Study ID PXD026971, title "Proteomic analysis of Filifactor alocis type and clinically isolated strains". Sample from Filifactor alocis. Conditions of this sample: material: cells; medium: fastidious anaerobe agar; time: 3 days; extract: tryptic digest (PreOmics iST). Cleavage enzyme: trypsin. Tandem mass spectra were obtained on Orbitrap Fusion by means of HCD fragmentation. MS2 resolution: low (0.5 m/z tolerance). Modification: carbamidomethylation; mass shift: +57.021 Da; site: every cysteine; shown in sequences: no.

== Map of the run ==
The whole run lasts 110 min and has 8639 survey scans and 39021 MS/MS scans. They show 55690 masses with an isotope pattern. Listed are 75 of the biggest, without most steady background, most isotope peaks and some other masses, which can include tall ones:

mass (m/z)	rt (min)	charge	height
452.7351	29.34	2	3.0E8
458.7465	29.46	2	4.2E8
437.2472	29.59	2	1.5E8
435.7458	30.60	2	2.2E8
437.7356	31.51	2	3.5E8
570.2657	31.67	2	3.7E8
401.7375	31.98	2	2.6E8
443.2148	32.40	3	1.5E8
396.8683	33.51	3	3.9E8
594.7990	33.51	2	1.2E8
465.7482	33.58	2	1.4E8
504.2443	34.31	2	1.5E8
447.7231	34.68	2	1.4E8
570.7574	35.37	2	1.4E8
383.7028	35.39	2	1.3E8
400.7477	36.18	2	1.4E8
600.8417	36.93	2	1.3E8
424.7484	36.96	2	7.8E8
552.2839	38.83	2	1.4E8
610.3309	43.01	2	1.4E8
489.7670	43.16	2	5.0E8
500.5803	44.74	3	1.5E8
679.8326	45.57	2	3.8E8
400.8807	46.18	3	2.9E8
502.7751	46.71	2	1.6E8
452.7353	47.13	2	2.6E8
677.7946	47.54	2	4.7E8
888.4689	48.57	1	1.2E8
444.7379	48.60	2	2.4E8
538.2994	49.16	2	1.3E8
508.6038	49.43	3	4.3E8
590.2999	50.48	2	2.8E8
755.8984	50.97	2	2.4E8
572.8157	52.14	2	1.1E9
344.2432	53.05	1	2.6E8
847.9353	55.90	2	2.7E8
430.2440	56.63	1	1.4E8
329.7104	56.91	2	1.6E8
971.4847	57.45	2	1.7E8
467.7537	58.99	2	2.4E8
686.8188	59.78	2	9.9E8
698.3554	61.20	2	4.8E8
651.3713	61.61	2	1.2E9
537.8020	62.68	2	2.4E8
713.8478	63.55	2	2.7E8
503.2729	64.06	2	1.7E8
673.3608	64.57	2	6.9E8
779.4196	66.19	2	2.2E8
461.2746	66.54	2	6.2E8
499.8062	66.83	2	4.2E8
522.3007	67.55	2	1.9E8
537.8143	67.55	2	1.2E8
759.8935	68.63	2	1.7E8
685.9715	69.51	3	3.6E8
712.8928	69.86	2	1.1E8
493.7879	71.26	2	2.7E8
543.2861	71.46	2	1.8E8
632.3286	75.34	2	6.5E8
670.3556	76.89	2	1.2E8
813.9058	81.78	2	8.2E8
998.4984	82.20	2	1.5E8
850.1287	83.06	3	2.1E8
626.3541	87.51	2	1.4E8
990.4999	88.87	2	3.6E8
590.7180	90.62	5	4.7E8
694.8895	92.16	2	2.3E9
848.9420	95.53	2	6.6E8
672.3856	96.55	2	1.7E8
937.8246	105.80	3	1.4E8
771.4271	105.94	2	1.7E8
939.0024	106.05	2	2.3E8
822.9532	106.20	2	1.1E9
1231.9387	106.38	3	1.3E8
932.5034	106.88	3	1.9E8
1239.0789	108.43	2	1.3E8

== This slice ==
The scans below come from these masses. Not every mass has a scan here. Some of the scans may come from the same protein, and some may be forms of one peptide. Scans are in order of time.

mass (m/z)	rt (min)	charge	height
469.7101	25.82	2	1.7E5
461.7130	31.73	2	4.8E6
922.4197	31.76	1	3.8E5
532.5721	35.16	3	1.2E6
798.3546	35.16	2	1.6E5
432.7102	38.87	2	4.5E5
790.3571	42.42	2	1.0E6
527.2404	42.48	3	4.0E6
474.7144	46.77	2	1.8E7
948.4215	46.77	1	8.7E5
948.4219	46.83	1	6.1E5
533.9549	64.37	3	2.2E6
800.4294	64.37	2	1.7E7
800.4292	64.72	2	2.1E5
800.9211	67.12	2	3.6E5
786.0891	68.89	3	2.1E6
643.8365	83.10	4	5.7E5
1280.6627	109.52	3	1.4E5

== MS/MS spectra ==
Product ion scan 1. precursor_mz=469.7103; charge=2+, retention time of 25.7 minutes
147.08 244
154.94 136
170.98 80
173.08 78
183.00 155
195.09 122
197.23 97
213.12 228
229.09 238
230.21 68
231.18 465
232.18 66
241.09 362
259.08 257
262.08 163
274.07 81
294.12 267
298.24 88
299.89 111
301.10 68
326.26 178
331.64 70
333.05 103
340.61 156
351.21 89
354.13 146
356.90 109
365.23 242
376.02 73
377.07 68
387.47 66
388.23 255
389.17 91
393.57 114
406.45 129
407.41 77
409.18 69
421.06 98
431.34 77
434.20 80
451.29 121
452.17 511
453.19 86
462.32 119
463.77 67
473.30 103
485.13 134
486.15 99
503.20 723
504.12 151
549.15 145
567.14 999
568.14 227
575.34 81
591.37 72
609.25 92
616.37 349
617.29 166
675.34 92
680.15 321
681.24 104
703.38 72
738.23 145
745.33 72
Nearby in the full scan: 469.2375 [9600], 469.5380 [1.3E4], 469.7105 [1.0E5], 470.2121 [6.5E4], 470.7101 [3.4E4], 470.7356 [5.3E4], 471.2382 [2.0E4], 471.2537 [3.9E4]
Ranking:
#1 EEIDSAM(ox)K: 99%
Peak annotations: 567.14 = y5+, 452.17 = y4+, 231.18 = a2+, 241.09 = b2-H2O+, 680.15 = y6+, 294.12 = y2+, 259.08 = b2+, 147.08 = y1+, 365.23 = y3+, 568.14 = y5+ isotope, 340.61 = y6++, 354.13 = b3-H2O+, 681.24 = y6+ isotope, 453.19 = y4+ isotope, 434.20 = y4-H2O+, 331.64 = y6-H2O++

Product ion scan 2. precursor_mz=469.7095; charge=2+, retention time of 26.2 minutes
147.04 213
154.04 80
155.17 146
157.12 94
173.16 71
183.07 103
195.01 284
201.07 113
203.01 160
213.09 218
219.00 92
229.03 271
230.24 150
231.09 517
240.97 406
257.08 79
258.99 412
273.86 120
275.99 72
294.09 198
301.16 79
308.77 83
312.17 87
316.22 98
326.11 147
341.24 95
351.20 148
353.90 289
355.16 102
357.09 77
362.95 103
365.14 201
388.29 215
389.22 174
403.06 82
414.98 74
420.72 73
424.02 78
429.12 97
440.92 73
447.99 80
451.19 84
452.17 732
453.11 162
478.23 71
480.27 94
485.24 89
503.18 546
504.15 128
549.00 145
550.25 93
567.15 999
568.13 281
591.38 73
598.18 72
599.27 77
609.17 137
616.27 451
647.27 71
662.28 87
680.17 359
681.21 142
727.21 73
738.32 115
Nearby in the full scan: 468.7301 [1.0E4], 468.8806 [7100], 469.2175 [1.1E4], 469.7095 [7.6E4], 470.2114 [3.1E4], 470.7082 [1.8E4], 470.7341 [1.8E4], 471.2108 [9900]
Same precursor as scan 1 and at about the same time. The peaks in common include scan 1's b2+, y1+, y2+, y3+, y4+, y5+ and y6+.
Ranking:
#1 EEIDSAM(ox)K: 99%
Peak annotations: 567.15 = y5+, 452.17 = y4+, 231.09 = a2+, 258.99 = b2+, 240.97 = b2-H2O+, 680.17 = y6+, 568.13 = y5+ isotope, 147.04 = y1+, 365.14 = y3+, 294.09 = y2+, 453.11 = y4+ isotope, 681.21 = y6+ isotope, 662.28 = y6-H2O+, 275.99 = y2-H2O+

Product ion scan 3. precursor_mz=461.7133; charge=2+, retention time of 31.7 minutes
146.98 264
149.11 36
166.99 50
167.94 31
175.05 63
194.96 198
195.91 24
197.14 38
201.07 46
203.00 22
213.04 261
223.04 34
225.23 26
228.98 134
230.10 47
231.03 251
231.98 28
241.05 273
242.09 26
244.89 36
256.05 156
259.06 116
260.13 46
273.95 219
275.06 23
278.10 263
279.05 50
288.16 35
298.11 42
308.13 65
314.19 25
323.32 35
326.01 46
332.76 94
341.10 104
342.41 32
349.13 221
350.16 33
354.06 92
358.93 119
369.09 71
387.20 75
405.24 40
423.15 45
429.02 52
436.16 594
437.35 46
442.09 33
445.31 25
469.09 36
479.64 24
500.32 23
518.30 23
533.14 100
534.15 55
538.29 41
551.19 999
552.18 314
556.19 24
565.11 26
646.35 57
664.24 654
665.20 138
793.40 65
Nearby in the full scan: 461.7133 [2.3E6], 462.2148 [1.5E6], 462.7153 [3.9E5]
Against scan 2, this peptide measures about 15.99 Da lighter. Shared peaks include scan 2's b2+ and y1+. Moved by the same mass: scan 2's y2+ to 278.10, y3+ to 349.13, y4+ to 436.16, y5+ to 551.19, y6+ to 664.24.
Ranking:
#1 EEIDSAMK: 99%
Peak annotations: 551.19 = y5+, 664.24 = y6+, 436.16 = y4+, 552.18 = y5+ isotope, 241.05 = b2-H2O+, 146.98 = y1+, 278.10 = y2+, 231.03 = a2+, 349.13 = y3+, 665.20 = y6+ isotope, 259.06 = b2+, 533.14 = y5-H2O+, 332.76 = y6++, 354.06 = b3-H2O+, 793.40 = y7+, 646.35 = y6-H2O+, 437.35 = y4+ isotope, 469.09 = b4-H2O+, 350.16 = y3+ isotope, 556.19 = b5-H2O+

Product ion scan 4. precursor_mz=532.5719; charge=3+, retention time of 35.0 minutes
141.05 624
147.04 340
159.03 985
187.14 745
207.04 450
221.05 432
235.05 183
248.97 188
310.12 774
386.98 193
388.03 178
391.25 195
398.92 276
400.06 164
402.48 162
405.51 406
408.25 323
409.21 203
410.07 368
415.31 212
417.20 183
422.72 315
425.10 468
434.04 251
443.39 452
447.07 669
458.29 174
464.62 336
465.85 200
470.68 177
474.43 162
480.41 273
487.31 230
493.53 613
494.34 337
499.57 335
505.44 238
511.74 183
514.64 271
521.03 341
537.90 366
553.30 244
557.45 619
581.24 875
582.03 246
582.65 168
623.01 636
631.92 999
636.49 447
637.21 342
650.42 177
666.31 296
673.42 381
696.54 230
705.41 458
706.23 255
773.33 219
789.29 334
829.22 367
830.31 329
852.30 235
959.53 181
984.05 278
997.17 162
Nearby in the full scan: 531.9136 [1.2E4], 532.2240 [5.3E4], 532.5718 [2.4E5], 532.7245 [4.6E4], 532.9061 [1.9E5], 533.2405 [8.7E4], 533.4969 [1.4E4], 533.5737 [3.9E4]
Ranking:
#1 GEM(ox)TSDDAHNLVYK: 99%
Peak annotations: 631.92 = y11++, 159.03 = a2+, 581.24 = y10++, 310.12 = y2+, 187.14 = b2+, 705.41 = y12++, 636.49 = y5+, 537.90 = y9++ or b10++, 637.21 = b6+, 147.04 = y1+, 422.72 = y7++, 480.41 = y8++, 696.54 = y12-H2O++, 773.33 = y6+, 391.25 = y3-H2O+, 417.20 = b4-H2O+, 959.53 = y8+, 470.68 = y12+++

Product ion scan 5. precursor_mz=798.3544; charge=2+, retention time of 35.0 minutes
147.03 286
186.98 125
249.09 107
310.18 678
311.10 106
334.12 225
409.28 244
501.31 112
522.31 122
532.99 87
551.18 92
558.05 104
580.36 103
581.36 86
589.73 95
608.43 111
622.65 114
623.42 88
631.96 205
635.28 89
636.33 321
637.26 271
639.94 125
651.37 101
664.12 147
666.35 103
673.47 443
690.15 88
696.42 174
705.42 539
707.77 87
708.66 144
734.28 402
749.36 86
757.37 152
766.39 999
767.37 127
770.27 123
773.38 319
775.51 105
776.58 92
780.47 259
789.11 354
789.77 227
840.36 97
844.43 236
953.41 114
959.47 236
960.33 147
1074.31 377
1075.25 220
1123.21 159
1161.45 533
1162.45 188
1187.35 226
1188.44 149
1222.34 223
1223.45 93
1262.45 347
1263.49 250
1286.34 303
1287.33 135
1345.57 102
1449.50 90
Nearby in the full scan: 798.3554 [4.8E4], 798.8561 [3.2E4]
Same neutral mass as scan 4, in a different charge state and at about the same time. Shared peaks include scan 4's b2+, y1+, y2+, y5+, y6+, y8+, y11++ and y12++.
Ranking:
#1 GEM(ox)TSDDAHNLVYK: 99%
Peak annotations: 310.18 = y2+, 705.42 = y12++, 1161.45 = y10+, 734.28 = b7-H2O+, 1074.31 = b10+ or y9+, 789.11 = prec-H2O++, 1262.45 = y11+, 636.33 = y5+, 773.38 = y6+, 1286.34 = b12+, 147.03 = y1+, 1263.49 = y11+ isotope, 409.28 = y3+, 844.43 = y7+, 959.47 = y8+, 1187.35 = b11+, 334.12 = b3+, 631.96 = y11++, 1162.45 = y10+ isotope, 1188.44 = b11+ isotope, 1287.33 = b12+ isotope, 186.98 = b2+, 522.31 = y4+, 1449.50 = b13+

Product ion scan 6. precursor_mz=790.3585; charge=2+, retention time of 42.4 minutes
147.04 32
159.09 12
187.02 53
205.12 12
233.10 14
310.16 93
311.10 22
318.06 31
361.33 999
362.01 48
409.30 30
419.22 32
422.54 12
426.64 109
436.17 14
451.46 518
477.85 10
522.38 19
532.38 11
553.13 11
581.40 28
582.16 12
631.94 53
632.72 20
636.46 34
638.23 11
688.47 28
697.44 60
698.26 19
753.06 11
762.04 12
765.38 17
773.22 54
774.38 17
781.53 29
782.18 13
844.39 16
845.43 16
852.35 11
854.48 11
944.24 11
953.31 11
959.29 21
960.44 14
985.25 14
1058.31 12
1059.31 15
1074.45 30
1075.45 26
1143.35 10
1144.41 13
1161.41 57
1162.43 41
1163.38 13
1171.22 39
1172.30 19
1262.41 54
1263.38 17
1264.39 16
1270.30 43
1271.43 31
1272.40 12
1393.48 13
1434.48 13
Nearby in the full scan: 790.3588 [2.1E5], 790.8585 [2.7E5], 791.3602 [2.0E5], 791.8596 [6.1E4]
Against scan 4, this peptide measures about 15.99 Da lighter. Recurring here: that scan's b2+, y1+, y2+, y5+, y6+, y8+, y10++ and y11++. Shifted by that mass, divided by the ion's charge: scan 4's y12++ to 697.44.
Ranking:
#1 GEMTSDDAHNLVYK: 99%
Peak annotations: 310.16 = y2+, 697.44 = y12++, 1161.41 = y10+, 1262.41 = y11+, 773.22 = y6+, 187.02 = b2+, 631.94 = y11++, 1270.30 = b12+, 1162.43 = y10+ isotope, 1171.22 = b11+, 636.46 = y5+, 147.04 = y1+, 419.22 = b4+, 318.06 = b3+, 1271.43 = b12+ isotope, 409.30 = y3+, 1074.45 = y9+, 781.53 = prec-H2O++, 581.40 = y10++, 688.47 = y12-H2O++, 1075.45 = y9+ isotope, 959.29 = y8+, 1172.30 = b11+ isotope, 1263.38 = y11+ isotope, 774.38 = y6+ isotope, 960.44 = y8+ isotope

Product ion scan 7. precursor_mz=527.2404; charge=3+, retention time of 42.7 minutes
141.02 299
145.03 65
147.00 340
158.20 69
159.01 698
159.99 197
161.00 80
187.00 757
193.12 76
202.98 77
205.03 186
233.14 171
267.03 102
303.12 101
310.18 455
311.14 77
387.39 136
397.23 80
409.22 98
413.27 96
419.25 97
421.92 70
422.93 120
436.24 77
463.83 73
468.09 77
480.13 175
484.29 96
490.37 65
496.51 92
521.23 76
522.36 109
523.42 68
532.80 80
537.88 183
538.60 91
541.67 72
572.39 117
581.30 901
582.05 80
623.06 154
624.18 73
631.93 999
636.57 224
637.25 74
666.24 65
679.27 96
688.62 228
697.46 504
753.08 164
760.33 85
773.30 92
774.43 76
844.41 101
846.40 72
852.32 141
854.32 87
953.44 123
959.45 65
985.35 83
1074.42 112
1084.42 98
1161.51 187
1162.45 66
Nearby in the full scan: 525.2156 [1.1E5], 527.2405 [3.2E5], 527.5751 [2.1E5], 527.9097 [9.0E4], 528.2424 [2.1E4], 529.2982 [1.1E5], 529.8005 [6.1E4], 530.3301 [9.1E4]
Same neutral mass as scan 6, in a different charge state and at about the same time. The peaks in common include scan 6's y5+, y6+, y8+, y9+, y10+, y10++, y11++ and y12++.
Ranking:
#1 GEMTSDDAHNLVYK: 99%
Peak annotations: 631.93 = y11++, 581.30 = y10++, 187.00 = b2+, 159.01 = a2+, 697.46 = y12++, 310.18 = y2+, 147.00 = y1+, 636.57 = y5+, 1161.51 = y10+, 205.03 = y3++, 537.88 = y9++, 480.13 = y8++, 387.39 = y6++, 422.93 = y7++, 572.39 = y10-H2O++, 1074.42 = y9+, 522.36 = y4+, 844.41 = y7+, 409.22 = y3+, 419.25 = b4+, 773.30 = y6+, 463.83 = b9-H2O++, 1162.45 = y10+ isotope, 959.45 = y8+

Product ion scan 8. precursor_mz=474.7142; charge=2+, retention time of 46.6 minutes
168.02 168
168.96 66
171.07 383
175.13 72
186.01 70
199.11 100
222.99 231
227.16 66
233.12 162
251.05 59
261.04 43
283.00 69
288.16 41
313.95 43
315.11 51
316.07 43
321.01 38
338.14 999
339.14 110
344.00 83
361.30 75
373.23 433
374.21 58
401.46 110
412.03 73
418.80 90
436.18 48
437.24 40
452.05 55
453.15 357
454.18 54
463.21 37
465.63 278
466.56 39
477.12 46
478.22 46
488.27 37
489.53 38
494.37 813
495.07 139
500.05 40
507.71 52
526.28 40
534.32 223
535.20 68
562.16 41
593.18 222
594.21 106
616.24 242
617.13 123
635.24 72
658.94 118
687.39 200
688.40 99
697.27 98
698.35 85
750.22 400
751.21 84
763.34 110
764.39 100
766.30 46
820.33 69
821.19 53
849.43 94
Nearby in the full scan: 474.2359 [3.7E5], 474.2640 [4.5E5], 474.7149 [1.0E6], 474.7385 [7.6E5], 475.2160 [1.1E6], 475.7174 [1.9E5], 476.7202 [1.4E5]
Ranking:
#1 QGFYDYR: 99%
Peak annotations: 338.14 = y2+, 373.23 = y5-H2O++, 453.15 = y3+, 465.63 = prec-H2O++, 616.24 = y4+, 593.18 = b5-H2O+, 168.02 = b2-H2O+, 617.13 = y4+ isotope, 763.34 = y5+, 175.13 = y1+, 186.01 = b2+, 820.33 = y6+, 454.18 = y3+ isotope, 315.11 = b3-H2O+, 436.18 = y3-NH3+, 478.22 = b4-H2O+

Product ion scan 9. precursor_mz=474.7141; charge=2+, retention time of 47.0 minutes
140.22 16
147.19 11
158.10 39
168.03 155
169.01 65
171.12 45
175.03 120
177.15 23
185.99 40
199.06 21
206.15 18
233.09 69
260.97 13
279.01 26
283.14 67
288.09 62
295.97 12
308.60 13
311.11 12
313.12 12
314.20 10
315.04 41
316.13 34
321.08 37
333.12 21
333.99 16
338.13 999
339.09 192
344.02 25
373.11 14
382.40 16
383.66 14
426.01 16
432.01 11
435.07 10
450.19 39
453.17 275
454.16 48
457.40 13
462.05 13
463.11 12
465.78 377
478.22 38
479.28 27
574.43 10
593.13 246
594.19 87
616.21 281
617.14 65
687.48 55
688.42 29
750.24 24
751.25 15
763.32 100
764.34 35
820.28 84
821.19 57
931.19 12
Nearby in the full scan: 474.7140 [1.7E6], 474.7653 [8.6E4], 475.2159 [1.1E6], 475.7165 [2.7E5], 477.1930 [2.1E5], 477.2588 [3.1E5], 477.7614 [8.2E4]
Same precursor as scan 8 and at about the same time. The peaks in common include that scan's b2+, y1+, y2+, y3+, y4+, y5+ and y6+.
Ranking:
#1 QGFYDYR: 99%
Peak annotations: 338.13 = y2+, 465.78 = prec-H2O++, 616.21 = y4+, 453.17 = y3+, 593.13 = b5-H2O+, 168.03 = b2-H2O+, 175.03 = y1+, 763.32 = y5+, 820.28 = y6+, 617.14 = y4+ isotope, 821.19 = y6+ isotope, 454.16 = y3+ isotope, 315.04 = b3-H2O+, 185.99 = b2+, 478.22 = b4-H2O+, 321.08 = y2-NH3+, 764.34 = y5+ isotope, 333.12 = b3+

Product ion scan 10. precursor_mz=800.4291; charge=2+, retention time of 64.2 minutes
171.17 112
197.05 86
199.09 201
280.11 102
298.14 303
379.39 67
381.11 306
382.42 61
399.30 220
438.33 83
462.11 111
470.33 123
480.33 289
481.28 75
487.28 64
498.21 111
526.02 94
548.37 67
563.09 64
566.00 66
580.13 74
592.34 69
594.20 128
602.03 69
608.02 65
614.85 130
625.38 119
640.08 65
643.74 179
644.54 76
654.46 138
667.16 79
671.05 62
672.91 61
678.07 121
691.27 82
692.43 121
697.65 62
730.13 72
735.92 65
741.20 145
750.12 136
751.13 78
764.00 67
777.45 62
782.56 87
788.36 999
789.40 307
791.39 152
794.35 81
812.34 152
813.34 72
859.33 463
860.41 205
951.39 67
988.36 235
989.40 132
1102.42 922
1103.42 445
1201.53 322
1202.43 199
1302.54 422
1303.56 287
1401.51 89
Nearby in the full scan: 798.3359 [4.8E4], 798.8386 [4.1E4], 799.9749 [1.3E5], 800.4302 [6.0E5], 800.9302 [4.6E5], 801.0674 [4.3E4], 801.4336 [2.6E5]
Ranking:
#1 TPVTVNEAPGFVVNR: 99%
Peak annotations: 788.36 = y7+, 1102.42 = y10+, 859.33 = y8+, 1103.42 = y10+ isotope, 1302.54 = y12+, 1201.53 = y11+, 789.40 = y7+ isotope, 381.11 = b4-H2O+, 298.14 = b3+, 480.33 = b5-H2O+, 1303.56 = y12+ isotope, 988.36 = y9+, 399.30 = b4+, 860.41 = y8+ isotope, 199.09 = b2+, 1202.43 = y11+ isotope, 812.34 = b8+, 791.39 = prec-H2O++, 741.20 = b7+, 750.12 = y14++, 989.40 = y9+ isotope, 594.20 = b6-H2O+, 692.43 = y13-H2O++, 498.21 = b5+, 280.11 = b3-H2O+, 1401.51 = y13+, 691.27 = y6+, 794.35 = b8-H2O+, 481.28 = b5-H2O+ isotope, 813.34 = b8+ isotope, 592.34 = y11-H2O++, 487.28 = y4+

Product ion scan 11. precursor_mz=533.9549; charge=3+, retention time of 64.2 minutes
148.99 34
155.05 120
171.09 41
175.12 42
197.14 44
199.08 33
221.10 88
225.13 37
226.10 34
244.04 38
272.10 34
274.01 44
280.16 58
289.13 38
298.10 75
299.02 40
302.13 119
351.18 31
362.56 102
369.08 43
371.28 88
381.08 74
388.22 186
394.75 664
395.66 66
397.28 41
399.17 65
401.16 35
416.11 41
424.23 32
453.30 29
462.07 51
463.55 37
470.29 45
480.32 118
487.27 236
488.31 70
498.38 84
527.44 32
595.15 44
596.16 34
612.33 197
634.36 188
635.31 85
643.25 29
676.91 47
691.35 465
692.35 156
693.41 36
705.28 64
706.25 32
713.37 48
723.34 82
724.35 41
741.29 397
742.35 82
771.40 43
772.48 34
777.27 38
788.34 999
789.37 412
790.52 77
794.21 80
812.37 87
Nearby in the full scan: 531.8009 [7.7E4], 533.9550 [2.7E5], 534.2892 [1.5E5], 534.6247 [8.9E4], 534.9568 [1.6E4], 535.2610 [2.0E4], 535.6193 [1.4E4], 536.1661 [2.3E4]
Same neutral mass as scan 10, at another charge and at about the same time. The peaks in common include scan 10's b3+, b4+, b5+, b7+, b8+, y4+, y6+ and y7+.
Ranking:
#1 TPVTVNEAPGFVVNR: 99%
Peak annotations: 788.34 = y7+, 394.75 = y7++, 691.35 = y6+, 789.37 = y7+ isotope, 741.29 = b7+, 487.27 = y4+, 612.33 = b6+, 634.36 = y5+, 388.22 = y3+, 692.35 = y6+ isotope, 480.32 = b5-H2O+, 371.28 = b7++, 812.37 = b8+, 635.31 = y5+ isotope, 498.38 = b5+, 742.35 = b7+ isotope, 723.34 = b7-H2O+, 298.10 = b3+, 488.31 = y4+ isotope, 399.17 = b4+, 280.16 = b3-H2O+, 175.12 = y1+, 171.09 = a2+, 289.13 = y2+, 272.10 = y2-NH3+, 199.08 = b2+

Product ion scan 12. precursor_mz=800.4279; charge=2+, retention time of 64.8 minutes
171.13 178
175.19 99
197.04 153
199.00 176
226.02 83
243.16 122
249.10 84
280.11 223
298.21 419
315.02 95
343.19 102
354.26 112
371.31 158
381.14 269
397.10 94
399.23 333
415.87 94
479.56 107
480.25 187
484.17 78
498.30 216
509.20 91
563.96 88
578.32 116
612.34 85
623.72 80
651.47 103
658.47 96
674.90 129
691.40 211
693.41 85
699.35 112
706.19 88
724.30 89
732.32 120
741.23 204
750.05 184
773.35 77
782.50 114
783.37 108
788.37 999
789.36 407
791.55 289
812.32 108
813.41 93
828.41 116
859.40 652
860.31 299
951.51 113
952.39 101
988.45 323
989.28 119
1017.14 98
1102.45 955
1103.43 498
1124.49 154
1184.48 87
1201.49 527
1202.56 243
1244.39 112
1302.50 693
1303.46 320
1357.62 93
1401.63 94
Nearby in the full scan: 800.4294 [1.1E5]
The same neutral mass as scan 11, in a different charge state. The peaks in common include scan 11's b4+, b5+, b6+, b7+, b8+, y1+, y6+ and y7+.
Ranking:
#1 TPVTVNEAPGFVVNR: 99%
Peak annotations: 788.37 = y7+, 1102.45 = y10+, 1302.50 = y12+, 859.40 = y8+, 1201.49 = y11+, 1103.43 = y10+ isotope, 298.21 = b3+, 789.36 = y7+ isotope, 399.23 = b4+, 988.45 = y9+, 1303.46 = y12+ isotope, 860.31 = y8+ isotope, 791.55 = prec-H2O++, 381.14 = b4-H2O+, 1202.56 = y11+ isotope, 280.11 = b3-H2O+, 498.30 = b5+, 691.40 = y6+, 741.23 = b7+, 480.25 = b5-H2O+, 750.05 = y14++, 171.13 = a2+, 199.00 = b2+, 371.31 = a4+ or y3-NH3+, 989.28 = y9+ isotope, 812.32 = b8+, 175.19 = y1+, 1401.63 = y13+, 724.30 = b7-NH3+, 1184.48 = y11-NH3+ or a12+, 612.34 = b6+

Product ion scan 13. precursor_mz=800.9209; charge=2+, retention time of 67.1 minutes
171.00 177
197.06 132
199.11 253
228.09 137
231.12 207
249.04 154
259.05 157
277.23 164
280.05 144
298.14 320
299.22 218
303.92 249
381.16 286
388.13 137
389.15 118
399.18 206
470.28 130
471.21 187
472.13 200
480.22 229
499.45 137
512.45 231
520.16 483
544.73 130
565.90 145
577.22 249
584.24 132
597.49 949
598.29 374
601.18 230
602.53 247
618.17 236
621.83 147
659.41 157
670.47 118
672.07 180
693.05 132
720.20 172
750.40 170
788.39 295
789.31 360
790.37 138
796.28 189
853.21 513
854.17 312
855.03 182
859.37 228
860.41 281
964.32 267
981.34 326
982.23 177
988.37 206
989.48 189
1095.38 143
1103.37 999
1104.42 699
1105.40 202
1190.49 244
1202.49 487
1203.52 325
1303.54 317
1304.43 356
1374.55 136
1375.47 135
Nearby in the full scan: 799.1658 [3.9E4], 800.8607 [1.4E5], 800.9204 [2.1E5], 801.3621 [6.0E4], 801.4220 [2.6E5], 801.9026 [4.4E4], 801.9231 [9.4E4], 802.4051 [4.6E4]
Compared with scan 10, this peptide measures about 0.98 Da heavier. Shared peaks include scan 10's b2+, b3+, b4+ and y14++.
Ranking:
#1 TPVTVNEAPGFVVN(deam)R: 85%
#2 TPVTVN(deam)EAPGFVVNR: 5%
The fragments leave the site open.
Peak annotations, assuming the first: 1103.37 = y10+, 1104.42 = y10+ isotope, 1202.49 = y11+, 789.31 = y7+, 1203.52 = y11+ isotope, 298.14 = b3+, 1303.54 = y12+, 381.16 = b4-H2O+, 860.41 = y8+, 199.11 = b2+, 480.22 = b5-H2O+, 399.18 = b4+, 471.21 = y4-NH3+, 171.00 = a2+, 750.40 = y14++, 280.05 = b3-H2O+, 1095.38 = b11-H2O+, 790.37 = y7+ isotope, 584.24 = a6+, 470.28 = a5+ or y4-H2O+, 389.15 = y3+

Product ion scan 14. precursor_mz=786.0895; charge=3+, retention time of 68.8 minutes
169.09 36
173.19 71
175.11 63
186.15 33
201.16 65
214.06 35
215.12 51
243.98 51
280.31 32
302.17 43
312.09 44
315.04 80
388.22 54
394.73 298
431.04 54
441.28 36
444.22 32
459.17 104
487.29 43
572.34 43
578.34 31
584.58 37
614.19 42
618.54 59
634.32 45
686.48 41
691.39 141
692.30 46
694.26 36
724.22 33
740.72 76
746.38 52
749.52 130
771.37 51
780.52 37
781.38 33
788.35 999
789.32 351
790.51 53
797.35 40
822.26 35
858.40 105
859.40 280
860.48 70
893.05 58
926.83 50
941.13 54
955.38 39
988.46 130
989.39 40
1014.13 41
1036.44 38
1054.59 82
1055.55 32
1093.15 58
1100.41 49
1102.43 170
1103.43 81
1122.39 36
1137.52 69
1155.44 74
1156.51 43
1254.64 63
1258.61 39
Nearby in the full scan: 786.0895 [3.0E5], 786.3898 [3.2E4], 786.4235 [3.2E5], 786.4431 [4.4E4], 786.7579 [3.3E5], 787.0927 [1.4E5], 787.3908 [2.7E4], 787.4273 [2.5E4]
Against scan 10, the neutral mass is about 756.40 Da heavier. Shared peaks include that scan's y4+, y6+, y7+, y8+, y9+ and y10+. Shifted by that mass: scan 10's b2+ to 955.38 (b9+ here), b3+ to 1054.59 (b10+ here), b5+ to 1254.64 (b12+ here).
Ranking:
#1 LSEEIGKTPVTVNEAPGFVVNR: 99%
Peak annotations: 788.35 = y7+, 789.32 = y7+ isotope, 394.73 = y7++, 859.40 = y8+, 1102.43 = y10+, 691.39 = y6+, 749.52 = b14++, 988.46 = y9+, 858.40 = b8+, 459.17 = b4+, 1054.59 = b10+, 1103.43 = y10+ isotope, 860.48 = y8+ isotope, 1137.52 = b11-H2O+, 201.16 = b2+, 1254.64 = b12+, 175.11 = y1+, 893.05 = y17++, 388.22 = y3+, 771.37 = y7-NH3+, 634.32 = y5+, 312.09 = b3-H2O+, 572.34 = b5+, 487.29 = y4+, 302.17 = a3+, 1014.13 = y19++, 989.39 = y9+ isotope, 955.38 = b9+, 1055.55 = b10+ isotope, 578.34 = b11++

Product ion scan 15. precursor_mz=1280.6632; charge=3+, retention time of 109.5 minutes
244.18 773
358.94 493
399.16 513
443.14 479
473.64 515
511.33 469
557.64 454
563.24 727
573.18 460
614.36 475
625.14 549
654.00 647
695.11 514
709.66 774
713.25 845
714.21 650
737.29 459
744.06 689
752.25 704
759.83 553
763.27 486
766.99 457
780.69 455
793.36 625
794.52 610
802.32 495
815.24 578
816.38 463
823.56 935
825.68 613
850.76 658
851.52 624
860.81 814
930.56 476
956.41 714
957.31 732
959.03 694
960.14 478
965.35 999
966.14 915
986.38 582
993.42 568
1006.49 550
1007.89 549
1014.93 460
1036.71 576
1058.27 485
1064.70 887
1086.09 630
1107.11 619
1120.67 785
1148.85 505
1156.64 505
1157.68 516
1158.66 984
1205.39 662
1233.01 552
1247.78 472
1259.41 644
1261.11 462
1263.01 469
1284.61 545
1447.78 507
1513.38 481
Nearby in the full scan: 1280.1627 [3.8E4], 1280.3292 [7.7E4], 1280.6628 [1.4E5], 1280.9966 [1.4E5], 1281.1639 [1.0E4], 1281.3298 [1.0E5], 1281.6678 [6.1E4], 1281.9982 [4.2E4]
Ranking:
#1 LGANHPM(ox)GPLELGDLIGLDVVLAIMDVLYTEFGDPK selected as M+1: 90%
Peak annotations: 965.35 = b19++, 1064.70 = b21++, 244.18 = y2+, 563.24 = y5+, 956.41 = y8+, 793.36 = y7+, 1156.64 = b23++, 358.94 = y3+, 1014.93 = b20++, 737.29 = b7+

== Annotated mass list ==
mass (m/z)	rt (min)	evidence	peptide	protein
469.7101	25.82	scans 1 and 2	EEIDSAM(ox)K	3-hydroxybutyryl-CoA dehydrogenase (D6GPX3)
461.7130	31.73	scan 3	EEIDSAMK	3-hydroxybutyryl-CoA dehydrogenase (D6GPX3)
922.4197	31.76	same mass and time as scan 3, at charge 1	EEIDSAMK	3-hydroxybutyryl-CoA dehydrogenase (D6GPX3)
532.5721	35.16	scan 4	GEM(ox)TSDDAHNLVYK	3-hydroxybutyryl-CoA dehydrogenase (D6GPX3)
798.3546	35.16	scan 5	GEM(ox)TSDDAHNLVYK	3-hydroxybutyryl-CoA dehydrogenase (D6GPX3)
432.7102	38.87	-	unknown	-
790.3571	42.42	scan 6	GEMTSDDAHNLVYK	3-hydroxybutyryl-CoA dehydrogenase (D6GPX3)
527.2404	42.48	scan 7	GEMTSDDAHNLVYK	3-hydroxybutyryl-CoA dehydrogenase (D6GPX3)
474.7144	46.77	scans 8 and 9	QGFYDYR	3-hydroxybutyryl-CoA dehydrogenase (D6GPX3)
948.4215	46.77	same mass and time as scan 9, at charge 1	QGFYDYR	3-hydroxybutyryl-CoA dehydrogenase (D6GPX3)
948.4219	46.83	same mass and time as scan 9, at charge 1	QGFYDYR	3-hydroxybutyryl-CoA dehydrogenase (D6GPX3)
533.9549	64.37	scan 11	TPVTVNEAPGFVVNR	3-hydroxybutyryl-CoA dehydrogenase (D6GPX3)
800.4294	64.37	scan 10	TPVTVNEAPGFVVNR	3-hydroxybutyryl-CoA dehydrogenase (D6GPX3)
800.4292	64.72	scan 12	TPVTVNEAPGFVVNR	3-hydroxybutyryl-CoA dehydrogenase (D6GPX3)
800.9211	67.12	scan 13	TPVTVNEAPGFVVN(deam)R (site uncertain)	3-hydroxybutyryl-CoA dehydrogenase (D6GPX3)
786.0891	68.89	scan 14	LSEEIGKTPVTVNEAPGFVVNR	3-hydroxybutyryl-CoA dehydrogenase (D6GPX3)
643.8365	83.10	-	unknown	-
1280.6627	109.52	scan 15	LGANHPM(ox)GPLELGDLIGLDVVLAIMDVLYTEFGDPK selected as M+1	3-hydroxybutyryl-CoA dehydrogenase (D6GPX3)

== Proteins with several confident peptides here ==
- Scans 1, 2, 3, 4, 5, 6, 7, 8, 9, 10, 11, 12, 13, 14 and 15: 6 peptides of 3-hydroxybutyryl-CoA dehydrogenase (HMPREF0389_00746, D6GPX3). These scans cover residues 153-188, 209-252 and 274-280 of its 280 residues.